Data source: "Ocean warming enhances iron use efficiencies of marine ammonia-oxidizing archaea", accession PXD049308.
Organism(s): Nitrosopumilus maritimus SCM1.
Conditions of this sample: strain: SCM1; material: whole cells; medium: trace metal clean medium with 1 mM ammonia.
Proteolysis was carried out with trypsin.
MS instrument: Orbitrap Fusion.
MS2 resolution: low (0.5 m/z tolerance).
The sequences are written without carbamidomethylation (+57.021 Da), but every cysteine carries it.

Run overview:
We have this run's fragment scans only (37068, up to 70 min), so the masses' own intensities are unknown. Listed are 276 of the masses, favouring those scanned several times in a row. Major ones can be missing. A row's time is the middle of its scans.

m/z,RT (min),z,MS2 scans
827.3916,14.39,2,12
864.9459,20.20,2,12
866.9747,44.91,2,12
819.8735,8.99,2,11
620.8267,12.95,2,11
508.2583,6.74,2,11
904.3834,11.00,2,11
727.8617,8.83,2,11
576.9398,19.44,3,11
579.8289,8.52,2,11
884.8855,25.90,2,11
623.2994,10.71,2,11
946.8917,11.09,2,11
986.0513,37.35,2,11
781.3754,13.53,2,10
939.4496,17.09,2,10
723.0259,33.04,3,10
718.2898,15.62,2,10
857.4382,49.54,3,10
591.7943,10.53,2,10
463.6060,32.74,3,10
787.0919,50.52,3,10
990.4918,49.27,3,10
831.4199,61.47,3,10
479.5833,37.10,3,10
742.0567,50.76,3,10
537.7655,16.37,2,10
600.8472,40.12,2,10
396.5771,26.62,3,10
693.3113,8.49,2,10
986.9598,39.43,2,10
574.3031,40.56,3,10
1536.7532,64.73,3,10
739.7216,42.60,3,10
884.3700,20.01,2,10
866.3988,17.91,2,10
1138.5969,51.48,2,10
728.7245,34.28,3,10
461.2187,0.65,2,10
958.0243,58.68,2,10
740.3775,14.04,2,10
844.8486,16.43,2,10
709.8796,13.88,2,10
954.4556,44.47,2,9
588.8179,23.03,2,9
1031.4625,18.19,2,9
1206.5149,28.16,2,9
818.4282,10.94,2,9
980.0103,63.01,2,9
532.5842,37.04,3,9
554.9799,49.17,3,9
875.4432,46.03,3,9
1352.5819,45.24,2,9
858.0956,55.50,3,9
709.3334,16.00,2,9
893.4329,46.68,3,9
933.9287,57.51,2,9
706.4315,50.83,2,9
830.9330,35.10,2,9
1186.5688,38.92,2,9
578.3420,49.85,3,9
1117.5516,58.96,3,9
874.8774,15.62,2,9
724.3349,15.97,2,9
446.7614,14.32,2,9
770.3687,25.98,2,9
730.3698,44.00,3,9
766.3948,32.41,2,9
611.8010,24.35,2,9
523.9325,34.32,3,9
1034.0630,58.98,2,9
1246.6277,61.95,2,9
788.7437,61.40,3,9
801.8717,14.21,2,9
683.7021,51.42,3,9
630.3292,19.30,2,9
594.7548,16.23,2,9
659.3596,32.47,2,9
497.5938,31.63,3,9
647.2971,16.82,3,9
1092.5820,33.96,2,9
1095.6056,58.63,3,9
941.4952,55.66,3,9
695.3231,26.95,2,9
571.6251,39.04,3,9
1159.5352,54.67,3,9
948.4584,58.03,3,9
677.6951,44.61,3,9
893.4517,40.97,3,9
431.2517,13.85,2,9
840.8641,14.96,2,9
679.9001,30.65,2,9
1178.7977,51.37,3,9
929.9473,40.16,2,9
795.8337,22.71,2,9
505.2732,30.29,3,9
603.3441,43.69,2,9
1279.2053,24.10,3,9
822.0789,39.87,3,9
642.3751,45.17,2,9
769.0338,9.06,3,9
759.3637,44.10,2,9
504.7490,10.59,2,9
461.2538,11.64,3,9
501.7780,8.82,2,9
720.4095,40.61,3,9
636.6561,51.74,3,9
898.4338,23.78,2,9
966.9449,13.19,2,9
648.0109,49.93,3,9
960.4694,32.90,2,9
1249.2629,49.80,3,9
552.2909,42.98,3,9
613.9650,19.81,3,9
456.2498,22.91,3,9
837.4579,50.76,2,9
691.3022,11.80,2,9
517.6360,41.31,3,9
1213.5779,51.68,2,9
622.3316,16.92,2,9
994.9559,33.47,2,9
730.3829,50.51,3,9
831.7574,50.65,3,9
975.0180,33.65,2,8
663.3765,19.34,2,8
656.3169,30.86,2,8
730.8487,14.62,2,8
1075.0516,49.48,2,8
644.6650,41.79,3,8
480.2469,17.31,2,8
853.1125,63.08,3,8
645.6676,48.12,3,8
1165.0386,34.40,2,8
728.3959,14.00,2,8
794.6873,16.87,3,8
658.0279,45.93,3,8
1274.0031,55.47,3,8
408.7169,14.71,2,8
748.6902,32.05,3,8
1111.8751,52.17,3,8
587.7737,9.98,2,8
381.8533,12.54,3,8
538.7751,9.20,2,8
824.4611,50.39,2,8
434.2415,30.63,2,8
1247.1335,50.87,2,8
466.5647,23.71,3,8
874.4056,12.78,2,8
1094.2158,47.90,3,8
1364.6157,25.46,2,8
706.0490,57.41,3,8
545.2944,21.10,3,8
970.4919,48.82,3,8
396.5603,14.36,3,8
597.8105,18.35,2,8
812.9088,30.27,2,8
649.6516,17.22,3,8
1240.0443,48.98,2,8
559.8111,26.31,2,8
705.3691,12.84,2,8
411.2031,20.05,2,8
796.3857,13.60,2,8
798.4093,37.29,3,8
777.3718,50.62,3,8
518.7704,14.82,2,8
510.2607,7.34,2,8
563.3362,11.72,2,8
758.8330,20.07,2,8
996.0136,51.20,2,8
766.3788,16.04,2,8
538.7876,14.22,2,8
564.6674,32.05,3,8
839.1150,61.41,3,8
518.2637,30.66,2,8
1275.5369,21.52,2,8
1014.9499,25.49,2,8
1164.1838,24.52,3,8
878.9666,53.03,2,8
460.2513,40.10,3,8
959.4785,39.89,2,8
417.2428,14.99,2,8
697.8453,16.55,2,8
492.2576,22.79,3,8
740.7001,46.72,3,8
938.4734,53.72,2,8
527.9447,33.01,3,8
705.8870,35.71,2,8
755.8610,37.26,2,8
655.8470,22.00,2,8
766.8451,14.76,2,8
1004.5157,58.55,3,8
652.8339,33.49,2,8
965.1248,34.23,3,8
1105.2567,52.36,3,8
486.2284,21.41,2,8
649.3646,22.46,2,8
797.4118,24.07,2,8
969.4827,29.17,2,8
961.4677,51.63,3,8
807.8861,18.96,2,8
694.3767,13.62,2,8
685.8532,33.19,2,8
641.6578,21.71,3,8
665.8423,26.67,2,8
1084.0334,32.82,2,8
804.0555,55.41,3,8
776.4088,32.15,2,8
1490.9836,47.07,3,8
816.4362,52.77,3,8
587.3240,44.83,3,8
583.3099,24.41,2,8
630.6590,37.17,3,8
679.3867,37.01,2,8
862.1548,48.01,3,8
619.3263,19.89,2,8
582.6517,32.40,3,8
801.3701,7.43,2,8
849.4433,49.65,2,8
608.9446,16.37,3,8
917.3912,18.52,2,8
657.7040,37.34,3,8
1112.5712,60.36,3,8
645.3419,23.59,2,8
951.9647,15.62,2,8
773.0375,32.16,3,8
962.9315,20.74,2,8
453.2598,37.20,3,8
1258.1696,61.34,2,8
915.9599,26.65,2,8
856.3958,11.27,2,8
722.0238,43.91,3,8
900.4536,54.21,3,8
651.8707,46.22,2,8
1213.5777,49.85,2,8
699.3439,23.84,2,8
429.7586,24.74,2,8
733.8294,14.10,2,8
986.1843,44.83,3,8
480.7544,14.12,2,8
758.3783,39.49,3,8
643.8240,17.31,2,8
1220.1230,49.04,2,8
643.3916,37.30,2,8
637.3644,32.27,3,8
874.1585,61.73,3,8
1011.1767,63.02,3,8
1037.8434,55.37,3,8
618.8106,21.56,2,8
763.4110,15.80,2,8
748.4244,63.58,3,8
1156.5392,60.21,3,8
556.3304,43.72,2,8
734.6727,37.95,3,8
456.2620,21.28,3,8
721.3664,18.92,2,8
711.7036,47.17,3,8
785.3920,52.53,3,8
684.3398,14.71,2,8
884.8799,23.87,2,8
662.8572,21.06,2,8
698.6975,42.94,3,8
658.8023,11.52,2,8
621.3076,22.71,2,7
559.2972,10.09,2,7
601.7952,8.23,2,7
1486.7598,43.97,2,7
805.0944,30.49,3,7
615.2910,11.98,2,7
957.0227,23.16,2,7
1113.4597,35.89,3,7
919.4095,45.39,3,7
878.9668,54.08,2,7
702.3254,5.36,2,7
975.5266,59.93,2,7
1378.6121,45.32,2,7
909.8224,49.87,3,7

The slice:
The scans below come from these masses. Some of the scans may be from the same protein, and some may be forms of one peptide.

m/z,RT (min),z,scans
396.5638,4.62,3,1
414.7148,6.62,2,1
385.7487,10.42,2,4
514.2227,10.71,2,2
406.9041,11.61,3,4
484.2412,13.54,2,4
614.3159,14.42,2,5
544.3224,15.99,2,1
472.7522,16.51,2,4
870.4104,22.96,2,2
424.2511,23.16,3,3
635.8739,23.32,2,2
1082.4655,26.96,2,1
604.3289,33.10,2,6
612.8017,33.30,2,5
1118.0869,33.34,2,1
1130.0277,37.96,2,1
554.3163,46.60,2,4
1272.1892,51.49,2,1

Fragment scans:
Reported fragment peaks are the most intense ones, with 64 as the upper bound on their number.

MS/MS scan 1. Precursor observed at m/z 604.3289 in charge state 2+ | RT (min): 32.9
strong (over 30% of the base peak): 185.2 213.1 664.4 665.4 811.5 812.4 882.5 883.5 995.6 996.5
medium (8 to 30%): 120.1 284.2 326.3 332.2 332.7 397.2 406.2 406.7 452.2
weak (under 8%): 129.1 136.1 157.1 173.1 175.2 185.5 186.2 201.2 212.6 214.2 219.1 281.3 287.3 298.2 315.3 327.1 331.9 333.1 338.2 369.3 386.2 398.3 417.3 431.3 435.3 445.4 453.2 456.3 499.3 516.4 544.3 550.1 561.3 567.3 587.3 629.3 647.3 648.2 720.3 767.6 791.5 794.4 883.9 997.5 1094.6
Proposed peptides:
- LVIAFPDNYR, 99%
Fragment annotation: [(120.1, "imm F"), (136.1, "imm Y"), (157.1, "y1-H2O"), (175.2, "y1"), (185.2, "a2"), (213.1, "b2"), (298.2, "a3"), (326.3, "b3"), (332.7, "y5++"), (338.2, "y2"), (369.3, "a4"), (397.2, "b4"), (398.3, "b4 isotope"), (406.2, "y6++"), (435.3, "y3-NH3"), (452.2, "y3"), (453.2, "y3 isotope"), (516.4, "a5"), (567.3, "y4"), (647.3, "y5-NH3"), (648.2, "y5-NH3 isotope"), (664.4, "y5"), (665.4, "y5 isotope"), (794.4, "y6-NH3"), (811.5, "y6"), (812.4, "y6 isotope"), (882.5, "y7"), (883.5, "y7 isotope"), (995.6, "y8"), (996.5, "y8 isotope"), (1094.6, "y9")]

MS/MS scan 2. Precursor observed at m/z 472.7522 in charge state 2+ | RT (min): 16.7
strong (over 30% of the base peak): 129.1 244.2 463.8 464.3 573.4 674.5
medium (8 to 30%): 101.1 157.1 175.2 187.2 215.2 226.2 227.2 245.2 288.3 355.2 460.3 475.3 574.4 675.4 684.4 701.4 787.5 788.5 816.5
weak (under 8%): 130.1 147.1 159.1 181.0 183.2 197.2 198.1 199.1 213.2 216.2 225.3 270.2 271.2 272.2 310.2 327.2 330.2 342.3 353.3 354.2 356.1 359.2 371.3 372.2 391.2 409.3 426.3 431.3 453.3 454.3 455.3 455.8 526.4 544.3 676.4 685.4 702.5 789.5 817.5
Proposed peptides:
- QDQVWIR, 99%
Fragment annotation: [(101.1, "a1"), (157.1, "y1-H2O"), (159.1, "imm W"), (175.2, "y1"), (226.2, "b2-H2O"), (244.2, "b2"), (270.2, "y2-H2O"), (271.2, "y2-NH3"), (288.3, "y2"), (354.2, "b3-H2O"), (355.2, "b3-NH3"), (356.1, "b3-NH3 isotope"), (372.2, "b3"), (453.3, "b4-H2O"), (454.3, "b4-NH3"), (463.8, "prec-H2O++"), (573.4, "y4"), (574.4, "y4 isotope"), (684.4, "y5-NH3"), (685.4, "y5-NH3 isotope"), (701.4, "y5"), (702.5, "y5 isotope"), (816.5, "y6"), (817.5, "y6 isotope")]

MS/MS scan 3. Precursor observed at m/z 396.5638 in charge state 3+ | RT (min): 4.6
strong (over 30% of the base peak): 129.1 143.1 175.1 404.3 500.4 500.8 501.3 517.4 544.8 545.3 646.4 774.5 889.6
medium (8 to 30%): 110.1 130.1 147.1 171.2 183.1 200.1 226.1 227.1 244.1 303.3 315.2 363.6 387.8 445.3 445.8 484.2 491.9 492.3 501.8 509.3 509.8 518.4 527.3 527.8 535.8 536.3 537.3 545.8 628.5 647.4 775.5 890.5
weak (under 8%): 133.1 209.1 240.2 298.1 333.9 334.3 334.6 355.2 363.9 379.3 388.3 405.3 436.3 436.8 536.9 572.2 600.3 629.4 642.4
Proposed peptides:
- VAQDKELTKR, 99%
Fragment annotation: [(143.1, "a2"), (171.2, "b2"), (175.1, "y1"), (303.3, "y2"), (387.8, "y6++"), (404.3, "y3"), (405.3, "y3 isotope"), (436.3, "y7-H2O++"), (445.3, "y7++"), (500.4, "y4-NH3 or y8-H2O++"), (509.3, "y8++"), (517.4, "y4"), (518.4, "y4 isotope"), (544.8, "y9++"), (646.4, "y5"), (647.4, "y5 isotope"), (774.5, "y6"), (775.5, "y6 isotope"), (889.6, "y7"), (890.5, "y7 isotope")]

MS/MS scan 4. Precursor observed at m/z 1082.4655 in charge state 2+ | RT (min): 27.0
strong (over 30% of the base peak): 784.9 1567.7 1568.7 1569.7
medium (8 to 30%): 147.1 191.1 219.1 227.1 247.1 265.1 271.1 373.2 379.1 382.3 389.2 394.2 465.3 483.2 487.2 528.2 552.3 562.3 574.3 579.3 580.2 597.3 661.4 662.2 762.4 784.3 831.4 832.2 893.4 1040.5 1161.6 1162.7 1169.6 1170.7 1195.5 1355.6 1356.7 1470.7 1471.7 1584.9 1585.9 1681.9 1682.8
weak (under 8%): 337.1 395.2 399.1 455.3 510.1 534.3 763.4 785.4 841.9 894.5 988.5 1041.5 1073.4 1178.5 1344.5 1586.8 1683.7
Proposed peptides:
- AFYTNPDGEEFMTSSNPEK, 99%
Fragment annotation: [(147.1, "y1"), (191.1, "a2"), (219.1, "b2"), (373.2, "y3"), (382.3, "b3"), (455.3, "a4"), (465.3, "b4-H2O"), (483.2, "b4"), (487.2, "y4"), (574.3, "y5"), (579.3, "b5-H2O"), (597.3, "b5"), (661.4, "y6"), (762.4, "y7"), (763.4, "y7 isotope"), (784.3, "y14++"), (893.4, "y8"), (894.5, "y8 isotope"), (1040.5, "y9"), (1041.5, "y9 isotope"), (1073.4, "prec-H2O++"), (1169.6, "y10"), (1170.7, "y10 isotope"), (1355.6, "y12"), (1356.7, "y12 isotope"), (1470.7, "y13"), (1471.7, "y13 isotope"), (1567.7, "y14"), (1568.7, "y14 isotope"), (1681.9, "y15")]

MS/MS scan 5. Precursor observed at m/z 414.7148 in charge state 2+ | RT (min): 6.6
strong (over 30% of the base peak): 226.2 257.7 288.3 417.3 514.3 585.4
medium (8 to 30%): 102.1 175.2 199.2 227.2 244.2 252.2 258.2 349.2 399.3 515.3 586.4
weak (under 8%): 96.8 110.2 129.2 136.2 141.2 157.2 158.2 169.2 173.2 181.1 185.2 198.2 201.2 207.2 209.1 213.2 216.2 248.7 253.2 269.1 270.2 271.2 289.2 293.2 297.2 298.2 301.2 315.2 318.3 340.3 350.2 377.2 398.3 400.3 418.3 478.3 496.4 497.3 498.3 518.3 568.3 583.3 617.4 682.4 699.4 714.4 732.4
Proposed peptides:
- ENAPELR, 99%
Fragment annotation: [(102.1, "a1"), (157.2, "y1-H2O"), (158.2, "y1-NH3"), (175.2, "y1"), (216.2, "a2"), (226.2, "b2-H2O"), (244.2, "b2"), (257.7, "y4++"), (271.2, "y2-NH3"), (288.3, "y2"), (297.2, "b3-H2O"), (315.2, "b3"), (399.3, "y3-H2O"), (417.3, "y3"), (418.3, "y3 isotope"), (496.4, "y4-H2O"), (497.3, "y4-NH3"), (498.3, "y4-NH3 isotope"), (514.3, "y4"), (515.3, "y4 isotope"), (568.3, "y5-NH3"), (585.4, "y5"), (586.4, "y5 isotope"), (699.4, "y6")]

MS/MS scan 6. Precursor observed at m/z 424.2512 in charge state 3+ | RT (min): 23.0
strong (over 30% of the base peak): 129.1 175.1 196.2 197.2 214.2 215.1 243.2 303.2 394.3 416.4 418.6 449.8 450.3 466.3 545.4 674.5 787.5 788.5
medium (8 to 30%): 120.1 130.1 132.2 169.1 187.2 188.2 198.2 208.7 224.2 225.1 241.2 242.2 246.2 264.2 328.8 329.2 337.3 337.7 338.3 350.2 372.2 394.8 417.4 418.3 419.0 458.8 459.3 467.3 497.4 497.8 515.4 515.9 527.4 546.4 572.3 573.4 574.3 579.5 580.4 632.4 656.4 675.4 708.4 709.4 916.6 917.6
Proposed peptides:
- QILELEEIKR, 99%
Fragment annotation: [(175.1, "y1"), (208.7, "y3++"), (214.2, "a2"), (224.2, "b2-H2O"), (242.2, "b2"), (303.2, "y2"), (337.3, "b3-H2O"), (337.7, "y5++"), (394.3, "y6++"), (416.4, "y3"), (417.4, "y3 isotope"), (418.6, "prec-H2O+++"), (458.8, "y7++"), (466.3, "b4-H2O"), (515.4, "y8++"), (527.4, "y4-H2O"), (545.4, "y4"), (546.4, "y4 isotope"), (579.5, "b5-H2O"), (580.4, "b5-H2O isotope"), (674.5, "y5"), (675.4, "y5 isotope"), (708.4, "b6-H2O"), (787.5, "y6"), (788.5, "y6 isotope"), (916.6, "y7"), (917.6, "y7 isotope")]

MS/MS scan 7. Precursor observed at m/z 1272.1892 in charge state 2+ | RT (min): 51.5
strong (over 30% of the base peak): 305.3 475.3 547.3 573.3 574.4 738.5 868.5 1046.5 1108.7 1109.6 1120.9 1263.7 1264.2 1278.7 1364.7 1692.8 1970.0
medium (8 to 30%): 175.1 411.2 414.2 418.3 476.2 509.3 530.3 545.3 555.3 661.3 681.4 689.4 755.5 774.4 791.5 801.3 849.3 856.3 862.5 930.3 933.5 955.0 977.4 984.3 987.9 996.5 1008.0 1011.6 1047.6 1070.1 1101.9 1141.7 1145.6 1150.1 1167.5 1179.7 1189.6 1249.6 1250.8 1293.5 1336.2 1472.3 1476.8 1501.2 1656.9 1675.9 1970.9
Proposed peptides:
- MLRPQEIPTLVNEGLYDVGITGK, 90%
Fragment annotation: [(305.3, "y3"), (418.3, "y4"), (475.3, "y5"), (476.2, "y5 isotope"), (574.4, "y6"), (689.4, "y7"), (738.5, "b6-NH3"), (755.5, "b6"), (868.5, "b7"), (1150.1, "y21++"), (1179.7, "b10"), (1250.8, "a11"), (1278.7, "b11"), (1364.7, "y13"), (1675.9, "y16"), (1970.0, "b17"), (1970.9, "b17 isotope")]

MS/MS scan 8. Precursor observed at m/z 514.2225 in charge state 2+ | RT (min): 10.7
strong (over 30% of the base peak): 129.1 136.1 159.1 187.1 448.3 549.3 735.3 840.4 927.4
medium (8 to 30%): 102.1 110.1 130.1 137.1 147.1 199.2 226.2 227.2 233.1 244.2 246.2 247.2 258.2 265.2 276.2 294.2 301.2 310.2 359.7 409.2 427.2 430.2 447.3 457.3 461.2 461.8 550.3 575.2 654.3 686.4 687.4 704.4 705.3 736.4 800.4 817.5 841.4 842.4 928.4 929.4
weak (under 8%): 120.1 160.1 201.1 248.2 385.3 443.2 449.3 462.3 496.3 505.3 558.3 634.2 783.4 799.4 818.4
Proposed peptides:
- EYWTGDEK, 99%
Fragment annotation: [(102.1, "a1"), (129.1, "y1-H2O"), (136.1, "imm Y"), (147.1, "y1"), (159.1, "imm W"), (258.2, "y2-H2O"), (265.2, "a2"), (276.2, "y2"), (430.2, "y4-H2O"), (448.3, "y4"), (449.3, "y4 isotope"), (461.2, "b3-H2O"), (505.3, "prec-H2O++"), (549.3, "y5"), (550.3, "y5 isotope"), (735.3, "y6"), (736.4, "y6 isotope")]

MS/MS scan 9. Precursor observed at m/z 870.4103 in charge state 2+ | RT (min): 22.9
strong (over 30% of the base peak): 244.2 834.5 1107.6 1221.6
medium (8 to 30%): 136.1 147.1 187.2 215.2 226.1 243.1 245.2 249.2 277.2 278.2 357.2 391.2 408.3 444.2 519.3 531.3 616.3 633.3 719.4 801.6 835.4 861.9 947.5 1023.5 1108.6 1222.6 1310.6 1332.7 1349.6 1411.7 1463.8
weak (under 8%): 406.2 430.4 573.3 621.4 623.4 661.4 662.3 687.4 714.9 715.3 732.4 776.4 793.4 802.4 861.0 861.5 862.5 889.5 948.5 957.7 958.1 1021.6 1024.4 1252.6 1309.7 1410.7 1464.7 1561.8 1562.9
Proposed peptides:
- IYNQNCIDGMSSIPK, 99%
Fragment annotation: [(136.1, "imm Y"), (147.1, "y1"), (226.1, "y2-H2O"), (244.2, "y2"), (249.2, "a2"), (277.2, "b2"), (357.2, "y3"), (391.2, "b3"), (444.2, "y4"), (519.3, "b4"), (531.3, "y5"), (616.3, "b5-NH3"), (633.3, "b5"), (662.3, "y6"), (719.4, "y7"), (732.4, "y13++"), (776.4, "b6-NH3"), (793.4, "b6"), (834.5, "y8"), (835.4, "y8 isotope"), (861.5, "prec-H2O++"), (889.5, "b7-NH3"), (947.5, "y9"), (948.5, "y9 isotope"), (1021.6, "b8"), (1107.6, "y10"), (1108.6, "y10 isotope"), (1221.6, "y11"), (1222.6, "y11 isotope"), (1332.7, "y12-NH3"), (1349.6, "y12"), (1463.8, "y13"), (1464.7, "y13 isotope")]

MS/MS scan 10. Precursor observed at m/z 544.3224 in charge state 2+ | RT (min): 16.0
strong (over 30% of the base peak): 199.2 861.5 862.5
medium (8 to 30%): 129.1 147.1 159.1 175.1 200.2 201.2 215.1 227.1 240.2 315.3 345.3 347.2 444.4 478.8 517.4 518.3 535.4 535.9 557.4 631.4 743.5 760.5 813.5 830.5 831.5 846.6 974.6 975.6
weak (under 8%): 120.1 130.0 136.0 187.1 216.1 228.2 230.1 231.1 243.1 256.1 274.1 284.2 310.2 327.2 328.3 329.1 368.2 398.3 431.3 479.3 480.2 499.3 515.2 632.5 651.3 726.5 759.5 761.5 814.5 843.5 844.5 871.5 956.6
Proposed peptides:
- ILTENGITVK, 99%
Fragment annotation: [(129.1, "y1-H2O"), (147.1, "y1"), (199.2, "a2"), (227.1, "b2"), (310.2, "b3-H2O"), (347.2, "y3"), (431.3, "y8++"), (478.8, "y9-H2O++"), (499.3, "y5-H2O"), (517.4, "y5"), (535.4, "prec-H2O++"), (631.4, "y6"), (632.5, "y6 isotope"), (743.5, "y7-NH3"), (760.5, "y7"), (761.5, "y7 isotope"), (843.5, "y8-H2O"), (861.5, "y8"), (862.5, "y8 isotope"), (956.6, "y9-H2O"), (974.6, "y9")]

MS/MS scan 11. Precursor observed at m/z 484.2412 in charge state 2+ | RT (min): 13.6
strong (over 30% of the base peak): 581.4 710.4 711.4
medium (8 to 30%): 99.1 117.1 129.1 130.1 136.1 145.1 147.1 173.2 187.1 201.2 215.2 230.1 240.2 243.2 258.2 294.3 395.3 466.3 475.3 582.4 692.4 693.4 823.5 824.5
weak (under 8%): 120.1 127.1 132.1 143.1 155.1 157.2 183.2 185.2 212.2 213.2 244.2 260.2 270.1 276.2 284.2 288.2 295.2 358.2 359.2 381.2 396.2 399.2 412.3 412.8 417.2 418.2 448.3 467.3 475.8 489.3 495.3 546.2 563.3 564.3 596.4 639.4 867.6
Proposed peptides:
- GSLEDATFK, 99%
Fragment annotation: [(117.1, "a2"), (120.1, "imm F"), (127.1, "b2-H2O"), (129.1, "y1-H2O"), (145.1, "b2"), (147.1, "y1"), (230.1, "a3"), (240.2, "b3-H2O"), (258.2, "b3"), (276.2, "y2-H2O"), (294.3, "y2"), (395.3, "y3"), (396.2, "y3 isotope"), (412.3, "y7++"), (448.3, "y4-H2O"), (466.3, "y4"), (467.3, "y4 isotope"), (475.3, "prec-H2O++"), (563.3, "y5-H2O"), (564.3, "y5-NH3"), (581.4, "y5"), (582.4, "y5 isotope"), (692.4, "y6-H2O"), (710.4, "y6"), (711.4, "y6 isotope"), (823.5, "y7")]

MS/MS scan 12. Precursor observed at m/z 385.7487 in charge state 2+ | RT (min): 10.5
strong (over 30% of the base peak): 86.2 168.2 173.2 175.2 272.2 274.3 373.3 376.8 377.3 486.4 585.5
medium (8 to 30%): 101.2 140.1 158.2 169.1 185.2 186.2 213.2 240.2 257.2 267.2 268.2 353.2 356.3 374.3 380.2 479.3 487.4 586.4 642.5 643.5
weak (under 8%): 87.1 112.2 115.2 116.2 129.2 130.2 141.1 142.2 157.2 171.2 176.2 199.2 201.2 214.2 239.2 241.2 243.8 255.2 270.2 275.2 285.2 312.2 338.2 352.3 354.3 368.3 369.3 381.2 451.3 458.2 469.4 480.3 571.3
Proposed peptides:
- QGVIVVR, 99%
Fragment annotation: [(86.2, "imm L/I"), (101.2, "a1"), (157.2, "y1-H2O"), (158.2, "a2 or y1-NH3"), (168.2, "b2-H2O"), (175.2, "y1"), (186.2, "b2"), (243.8, "y4++"), (257.2, "a3 or y2-NH3"), (267.2, "b3-H2O"), (274.3, "y2"), (285.2, "b3"), (356.3, "y3-NH3"), (373.3, "y3"), (374.3, "y3 isotope"), (376.8, "prec-H2O++"), (380.2, "b4-H2O"), (479.3, "b5-H2O"), (486.4, "y4"), (487.4, "y4 isotope"), (585.5, "y5"), (586.4, "y5 isotope"), (642.5, "y6"), (643.5, "y6 isotope")]

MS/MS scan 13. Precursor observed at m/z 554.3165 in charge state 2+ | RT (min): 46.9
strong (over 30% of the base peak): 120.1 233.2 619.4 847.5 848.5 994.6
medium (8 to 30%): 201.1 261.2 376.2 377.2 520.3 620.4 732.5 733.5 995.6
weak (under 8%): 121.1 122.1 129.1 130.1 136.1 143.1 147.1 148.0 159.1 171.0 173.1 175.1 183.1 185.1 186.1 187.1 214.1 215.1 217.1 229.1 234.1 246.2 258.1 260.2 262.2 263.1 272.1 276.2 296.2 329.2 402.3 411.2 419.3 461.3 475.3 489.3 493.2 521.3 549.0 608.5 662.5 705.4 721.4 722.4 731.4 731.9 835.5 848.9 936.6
Proposed peptides:
- IFDIVTLMR, 99%
Fragment annotation: [(120.1, "imm F"), (175.1, "y1"), (233.2, "a2"), (261.2, "b2"), (376.2, "b3"), (377.2, "b3 isotope"), (402.3, "y3-NH3"), (419.3, "y3"), (461.3, "a4"), (489.3, "b4"), (520.3, "y4"), (521.3, "y4 isotope"), (619.4, "y5"), (620.4, "y5 isotope"), (732.5, "y6"), (733.5, "y6 isotope"), (847.5, "y7"), (848.5, "y7 isotope"), (994.6, "y8"), (995.6, "y8 isotope")]

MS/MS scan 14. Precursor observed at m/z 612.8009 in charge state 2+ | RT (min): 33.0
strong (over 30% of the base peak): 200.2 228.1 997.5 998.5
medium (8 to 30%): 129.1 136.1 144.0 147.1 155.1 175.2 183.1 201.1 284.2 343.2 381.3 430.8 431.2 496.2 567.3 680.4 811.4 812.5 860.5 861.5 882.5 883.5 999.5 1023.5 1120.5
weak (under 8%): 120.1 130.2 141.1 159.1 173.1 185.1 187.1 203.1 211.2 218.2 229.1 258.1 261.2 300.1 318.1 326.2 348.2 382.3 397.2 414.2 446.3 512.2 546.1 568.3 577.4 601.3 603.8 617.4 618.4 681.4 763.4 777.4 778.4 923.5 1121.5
Proposed peptides:
- NLDAMIADYAK, 99%
Fragment annotation: [(129.1, "y1-H2O"), (136.1, "imm Y"), (147.1, "y1"), (200.2, "a2"), (211.2, "b2-NH3"), (218.2, "y2"), (228.1, "b2"), (284.2, "y5++"), (326.2, "b3-NH3"), (343.2, "b3"), (381.3, "y3"), (382.3, "y3 isotope"), (397.2, "b4-NH3"), (414.2, "b4"), (496.2, "y4"), (567.3, "y5"), (568.3, "y5 isotope"), (603.8, "prec-H2O++"), (680.4, "y6"), (681.4, "y6 isotope"), (811.4, "y7"), (812.5, "y7 isotope"), (882.5, "y8"), (883.5, "y8 isotope"), (997.5, "y9"), (998.5, "y9 isotope")]

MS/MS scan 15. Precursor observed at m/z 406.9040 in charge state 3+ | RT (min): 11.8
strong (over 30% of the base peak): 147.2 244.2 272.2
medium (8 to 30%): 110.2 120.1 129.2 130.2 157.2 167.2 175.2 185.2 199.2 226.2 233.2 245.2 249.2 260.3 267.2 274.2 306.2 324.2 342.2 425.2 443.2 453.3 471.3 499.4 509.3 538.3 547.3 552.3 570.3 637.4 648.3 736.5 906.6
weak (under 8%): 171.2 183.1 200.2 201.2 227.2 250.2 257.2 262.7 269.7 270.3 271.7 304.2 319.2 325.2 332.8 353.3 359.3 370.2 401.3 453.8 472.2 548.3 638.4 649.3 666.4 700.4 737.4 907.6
Proposed peptides:
- IAQGLVVHEPR, 99%
Fragment annotation: [(110.2, "imm H"), (157.2, "a2 or y1-H2O"), (167.2, "b2-H2O"), (175.2, "y1"), (185.2, "b2"), (233.2, "b5-H2O++"), (269.7, "y4++"), (272.2, "y2"), (319.2, "y5++"), (342.2, "a4"), (353.3, "b4-NH3"), (370.2, "b4"), (401.3, "y3"), (425.2, "y7++"), (453.8, "y8++"), (538.3, "y4"), (637.4, "y5"), (638.4, "y5 isotope"), (736.5, "y6"), (737.4, "y6 isotope"), (906.6, "y8"), (907.6, "y8 isotope")]

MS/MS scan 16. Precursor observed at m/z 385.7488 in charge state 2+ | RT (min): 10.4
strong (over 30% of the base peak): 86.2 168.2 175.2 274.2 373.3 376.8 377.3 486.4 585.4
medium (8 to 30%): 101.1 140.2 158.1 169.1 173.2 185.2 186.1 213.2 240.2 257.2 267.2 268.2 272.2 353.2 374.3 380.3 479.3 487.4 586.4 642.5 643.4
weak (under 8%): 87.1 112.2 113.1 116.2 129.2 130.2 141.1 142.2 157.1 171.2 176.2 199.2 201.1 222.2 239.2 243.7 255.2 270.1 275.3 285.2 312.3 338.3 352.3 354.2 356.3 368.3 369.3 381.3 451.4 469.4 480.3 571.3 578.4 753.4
Same precursor as scan 12 and at about the same time. Shared peaks include scan 12's b3, y1, y2, y3, y4, y4++, y5 and y6.
Proposed peptides:
- QGVIVVR, 99%
Fragment annotation: [(86.2, "imm L/I"), (101.1, "a1"), (157.1, "y1-H2O"), (158.1, "a2 or y1-NH3"), (168.2, "b2-H2O"), (175.2, "y1"), (186.1, "b2"), (243.7, "y4++"), (257.2, "a3 or y2-NH3"), (267.2, "b3-H2O"), (274.2, "y2"), (285.2, "b3"), (356.3, "y3-NH3"), (373.3, "y3"), (374.3, "y3 isotope"), (376.8, "prec-H2O++"), (380.3, "b4-H2O"), (479.3, "b5-H2O"), (486.4, "y4"), (487.4, "y4 isotope"), (578.4, "b6-H2O"), (585.4, "y5"), (586.4, "y5 isotope"), (642.5, "y6"), (643.4, "y6 isotope")]

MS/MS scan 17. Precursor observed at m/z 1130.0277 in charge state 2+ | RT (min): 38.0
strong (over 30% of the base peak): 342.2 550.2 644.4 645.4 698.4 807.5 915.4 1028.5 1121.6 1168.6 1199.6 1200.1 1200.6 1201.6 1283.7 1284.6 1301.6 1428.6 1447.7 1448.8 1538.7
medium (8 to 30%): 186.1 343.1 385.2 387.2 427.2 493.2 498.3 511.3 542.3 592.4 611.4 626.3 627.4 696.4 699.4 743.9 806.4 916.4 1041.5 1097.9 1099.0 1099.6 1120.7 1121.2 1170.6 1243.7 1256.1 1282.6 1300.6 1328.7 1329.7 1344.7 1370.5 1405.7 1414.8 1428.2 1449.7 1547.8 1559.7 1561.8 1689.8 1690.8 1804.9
Proposed peptides:
- GQLNDGQVFGCEFYPATDLK, 90%
Fragment annotation: [(186.1, "b2"), (385.2, "a4"), (511.3, "b5-NH3"), (626.3, "y6-H2O"), (644.4, "y6"), (645.4, "y6 isotope"), (696.4, "b7-NH3"), (807.5, "y7"), (1121.2, "prec-H2O++"), (1243.7, "y10"), (1282.6, "y11-H2O"), (1300.6, "y11"), (1447.7, "y12"), (1448.8, "y12 isotope")]

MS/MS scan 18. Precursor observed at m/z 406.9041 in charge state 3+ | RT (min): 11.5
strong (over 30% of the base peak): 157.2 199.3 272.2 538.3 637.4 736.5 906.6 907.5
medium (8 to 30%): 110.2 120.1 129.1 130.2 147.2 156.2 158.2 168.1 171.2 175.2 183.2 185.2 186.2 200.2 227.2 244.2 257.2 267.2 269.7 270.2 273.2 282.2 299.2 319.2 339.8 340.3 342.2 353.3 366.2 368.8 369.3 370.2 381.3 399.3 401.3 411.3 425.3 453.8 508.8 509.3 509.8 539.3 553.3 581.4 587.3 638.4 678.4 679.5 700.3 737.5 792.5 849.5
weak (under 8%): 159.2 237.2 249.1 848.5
The same precursor as scan 15 and at about the same time. Shared peaks include scan 15's y4, y4++, y5, y5++, y6, y7++, y8 and y8++.
Proposed peptides:
- IAQGLVVHEPR, 99%
Fragment annotation: [(110.2, "imm H"), (157.2, "a2 or y1-H2O"), (175.2, "y1"), (185.2, "b2"), (269.7, "y4++"), (272.2, "y2"), (319.2, "y5++"), (342.2, "a4"), (353.3, "b4-NH3"), (368.8, "y6++"), (370.2, "b4"), (401.3, "y3"), (425.3, "y7++"), (453.8, "y8++"), (538.3, "y4"), (539.3, "y4 isotope"), (553.3, "y10++"), (637.4, "y5"), (638.4, "y5 isotope"), (736.5, "y6"), (737.5, "y6 isotope"), (849.5, "y7"), (906.6, "y8"), (907.5, "y8 isotope")]

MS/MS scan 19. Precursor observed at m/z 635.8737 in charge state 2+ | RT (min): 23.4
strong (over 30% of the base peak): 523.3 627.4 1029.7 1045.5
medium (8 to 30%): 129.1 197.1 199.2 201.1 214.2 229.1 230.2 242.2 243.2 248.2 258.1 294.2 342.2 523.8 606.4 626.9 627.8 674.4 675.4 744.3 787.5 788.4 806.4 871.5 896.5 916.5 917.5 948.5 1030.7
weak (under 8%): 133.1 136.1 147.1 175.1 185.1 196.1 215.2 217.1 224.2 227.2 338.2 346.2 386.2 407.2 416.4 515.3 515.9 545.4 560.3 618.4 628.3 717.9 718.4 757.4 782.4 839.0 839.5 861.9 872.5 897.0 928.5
The same neutral mass as scan 6, in a different charge state and at about the same time. The peaks in common include that scan's b2, y1, y3, y4, y5, y6, y7 and y8++.
Proposed peptides:
- QILELEEIKR, 99%
Fragment annotation: [(175.1, "y1"), (214.2, "a2"), (224.2, "b2-H2O"), (242.2, "b2"), (338.2, "b3-NH3"), (416.4, "y3"), (515.3, "y8++"), (545.4, "y4"), (626.9, "prec-H2O++"), (674.4, "y5"), (787.5, "y6"), (916.5, "y7"), (917.5, "y7 isotope"), (1029.7, "y8"), (1030.7, "y8 isotope")]

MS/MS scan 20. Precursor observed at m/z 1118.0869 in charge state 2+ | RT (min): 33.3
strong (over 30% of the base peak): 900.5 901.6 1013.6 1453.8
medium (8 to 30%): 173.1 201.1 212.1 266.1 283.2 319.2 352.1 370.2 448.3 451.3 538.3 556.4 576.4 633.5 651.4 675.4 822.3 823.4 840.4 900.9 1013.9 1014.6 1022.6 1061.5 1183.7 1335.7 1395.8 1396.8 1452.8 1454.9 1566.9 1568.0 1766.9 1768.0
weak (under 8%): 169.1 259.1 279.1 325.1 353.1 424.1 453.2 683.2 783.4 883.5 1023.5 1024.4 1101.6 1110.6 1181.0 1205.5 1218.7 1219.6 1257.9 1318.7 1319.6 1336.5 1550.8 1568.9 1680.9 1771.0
Proposed peptides:
- NPASVSLNGPDGILPQVQETAK, 99%
Fragment annotation: [(201.1, "y2-NH3"), (212.1, "b2"), (266.1, "b3-NH3"), (283.2, "b3"), (319.2, "y3"), (352.1, "b4-H2O"), (370.2, "b4"), (448.3, "y4"), (451.3, "b5-H2O"), (538.3, "b6-H2O"), (556.4, "b6"), (576.4, "y5"), (651.4, "b7-H2O"), (675.4, "y6"), (783.4, "b8"), (840.4, "b9"), (883.5, "y8-NH3"), (900.5, "y8"), (1013.6, "y9"), (1183.7, "y11"), (1205.5, "b13-NH3"), (1318.7, "b14-NH3"), (1319.6, "b14-NH3 isotope"), (1335.7, "b14"), (1336.5, "b14 isotope"), (1395.8, "y13"), (1396.8, "y13 isotope"), (1452.8, "y14"), (1566.9, "y15"), (1568.0, "y15 isotope"), (1766.9, "y17"), (1771.0, "b18-NH3")]

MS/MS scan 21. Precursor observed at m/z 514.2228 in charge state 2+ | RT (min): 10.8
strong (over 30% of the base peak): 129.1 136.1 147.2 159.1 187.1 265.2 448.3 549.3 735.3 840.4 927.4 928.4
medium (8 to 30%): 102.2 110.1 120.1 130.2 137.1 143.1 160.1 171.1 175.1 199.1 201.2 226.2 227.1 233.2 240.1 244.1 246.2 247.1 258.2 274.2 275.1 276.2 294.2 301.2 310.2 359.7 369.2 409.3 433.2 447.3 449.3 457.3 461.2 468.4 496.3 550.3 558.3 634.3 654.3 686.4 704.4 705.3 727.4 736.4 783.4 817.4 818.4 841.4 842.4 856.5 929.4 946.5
Same precursor as scan 8 and at about the same time. Recurring here: that scan's y1, y2, y4, y5 and y6.
Proposed peptides:
- EYWTGDEK, 99%
Fragment annotation: [(102.2, "a1"), (129.1, "y1-H2O"), (136.1, "imm Y"), (147.2, "y1"), (159.1, "imm W"), (258.2, "y2-H2O"), (265.2, "a2"), (275.1, "b2-H2O or y5++"), (276.2, "y2"), (448.3, "y4"), (449.3, "y4 isotope"), (461.2, "b3-H2O"), (549.3, "y5"), (550.3, "y5 isotope"), (735.3, "y6"), (736.4, "y6 isotope")]

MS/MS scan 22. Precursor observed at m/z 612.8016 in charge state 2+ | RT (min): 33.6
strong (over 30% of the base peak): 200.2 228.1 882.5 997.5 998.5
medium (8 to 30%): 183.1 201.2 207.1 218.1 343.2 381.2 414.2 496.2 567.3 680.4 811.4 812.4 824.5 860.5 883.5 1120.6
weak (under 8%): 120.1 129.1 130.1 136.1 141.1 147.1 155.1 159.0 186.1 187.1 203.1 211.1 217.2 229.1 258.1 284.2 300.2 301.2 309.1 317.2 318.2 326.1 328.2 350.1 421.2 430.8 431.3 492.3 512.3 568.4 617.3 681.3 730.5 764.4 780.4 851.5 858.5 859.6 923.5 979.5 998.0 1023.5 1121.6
The same precursor as scan 14. Shared peaks include that scan's y3, y4, y5, y5++, y6, y7, y8 and y9.
Proposed peptides:
- NLDAMIADYAK, 99%
Fragment annotation: [(129.1, "y1-H2O"), (136.1, "imm Y"), (147.1, "y1"), (200.2, "a2"), (211.1, "b2-NH3"), (218.1, "y2"), (228.1, "b2"), (284.2, "y5++"), (326.1, "b3-NH3"), (343.2, "b3"), (381.2, "y3"), (414.2, "b4"), (496.2, "y4"), (567.3, "y5"), (568.4, "y5 isotope"), (680.4, "y6"), (681.3, "y6 isotope"), (811.4, "y7"), (812.4, "y7 isotope"), (882.5, "y8"), (883.5, "y8 isotope"), (997.5, "y9")]

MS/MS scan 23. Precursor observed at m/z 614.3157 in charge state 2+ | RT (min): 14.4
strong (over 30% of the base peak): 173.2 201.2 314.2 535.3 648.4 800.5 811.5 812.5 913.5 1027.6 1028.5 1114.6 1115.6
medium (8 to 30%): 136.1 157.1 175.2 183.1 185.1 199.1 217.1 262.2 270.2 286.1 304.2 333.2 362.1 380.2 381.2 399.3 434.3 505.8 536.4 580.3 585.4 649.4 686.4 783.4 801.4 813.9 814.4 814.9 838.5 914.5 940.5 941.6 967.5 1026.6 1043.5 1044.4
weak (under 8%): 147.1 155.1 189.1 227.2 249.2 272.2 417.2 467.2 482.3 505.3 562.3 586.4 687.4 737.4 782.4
Proposed peptides:
- LSSEYLTTASR, 99%
Fragment annotation: [(136.1, "imm Y"), (157.1, "y1-H2O"), (173.2, "a2"), (175.2, "y1"), (183.1, "b2-H2O"), (201.2, "b2"), (262.2, "y2"), (270.2, "b3-H2O"), (333.2, "y3"), (399.3, "b4-H2O"), (434.3, "y4"), (505.3, "y9-H2O++"), (535.3, "y5"), (536.4, "y5 isotope"), (562.3, "b5-H2O"), (580.3, "b5"), (648.4, "y6"), (649.4, "y6 isotope"), (811.5, "y7"), (812.5, "y7 isotope"), (940.5, "y8"), (941.6, "y8 isotope"), (1027.6, "y9"), (1028.5, "y9 isotope"), (1114.6, "y10")]

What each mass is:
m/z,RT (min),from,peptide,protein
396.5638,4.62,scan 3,VAQDKELTKR,50S ribosomal protein L15e (A9A1H1)
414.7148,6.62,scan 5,ENAPELR,50S ribosomal protein L15e (A9A1H1)
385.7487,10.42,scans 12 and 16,QGVIVVR,50S ribosomal protein L15e (A9A1H1)
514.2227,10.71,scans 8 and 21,EYWTGDEK,Type II methyltransferase (A9A2H6)
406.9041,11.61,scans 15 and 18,IAQGLVVHEPR,ATP phosphoribosyltransferase (A9A5X7)
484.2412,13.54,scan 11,GSLEDATFK,ATP phosphoribosyltransferase (A9A5X7)
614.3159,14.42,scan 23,LSSEYLTTASR,ATP phosphoribosyltransferase (A9A5X7)
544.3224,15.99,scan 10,ILTENGITVK,2-(3-amino-3-carboxypropyl)histidine synthase (A9A5Y1)
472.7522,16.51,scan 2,QDQVWIR,50S ribosomal protein L15e (A9A1H1)
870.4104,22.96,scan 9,IYNQNCIDGMSSIPK,Type II methyltransferase (A9A2H6)
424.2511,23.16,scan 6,QILELEEIKR,ATP phosphoribosyltransferase (A9A5X7)
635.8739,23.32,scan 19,QILELEEIKR,ATP phosphoribosyltransferase (A9A5X7)
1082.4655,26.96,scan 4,AFYTNPDGEEFMTSSNPEK,Uncharacterized protein (A9A3S0)
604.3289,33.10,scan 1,LVIAFPDNYR,ATP phosphoribosyltransferase (A9A5X7)
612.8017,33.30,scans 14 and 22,NLDAMIADYAK,ATP phosphoribosyltransferase (A9A5X7)
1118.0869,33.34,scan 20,NPASVSLNGPDGILPQVQETAK,2-(3-amino-3-carboxypropyl)histidine synthase (A9A5Y1)
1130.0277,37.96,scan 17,GQLNDGQVFGCEFYPATDLK,2-(3-amino-3-carboxypropyl)histidine synthase (A9A5Y1)
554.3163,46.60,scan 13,IFDIVTLMR,ATP phosphoribosyltransferase (A9A5X7)
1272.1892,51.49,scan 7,MLRPQEIPTLVNEGLYDVGITGK,ATP phosphoribosyltransferase (A9A5X7)

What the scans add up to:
- Scans 1, 6, 7, 11, 13, 14, 15, 18, 19, 22 and 23: 8 peptides of ATP phosphoribosyltransferase (Nmar_1559, A9A5X7). These scans cover residues 11-19, 48-70, 93-102, 105-115, 122-132, 228-236 and 301-321 of its 325 residues.
- Scans 2, 3, 5, 12 and 16: 4 peptides of 50S ribosomal protein L15e (Nmar_1254, A9A1H1). These scans cover residues 8-14, 18-24, 57-63 and 140-149 of its 154 residues.
- Scans 8, 9 and 21: 2 peptides of Type II methyltransferase (Nmar_1319, A9A2H6). These scans cover residues 9-23 and 178-185 of its 258 residues.
- Scans 10, 17 and 20: 3 peptides of 2-(3-amino-3-carboxypropyl)histidine synthase (Nmar_1563, A9A5Y1). These scans cover residues 17-38, 135-144 and 150-169 of its 331 residues.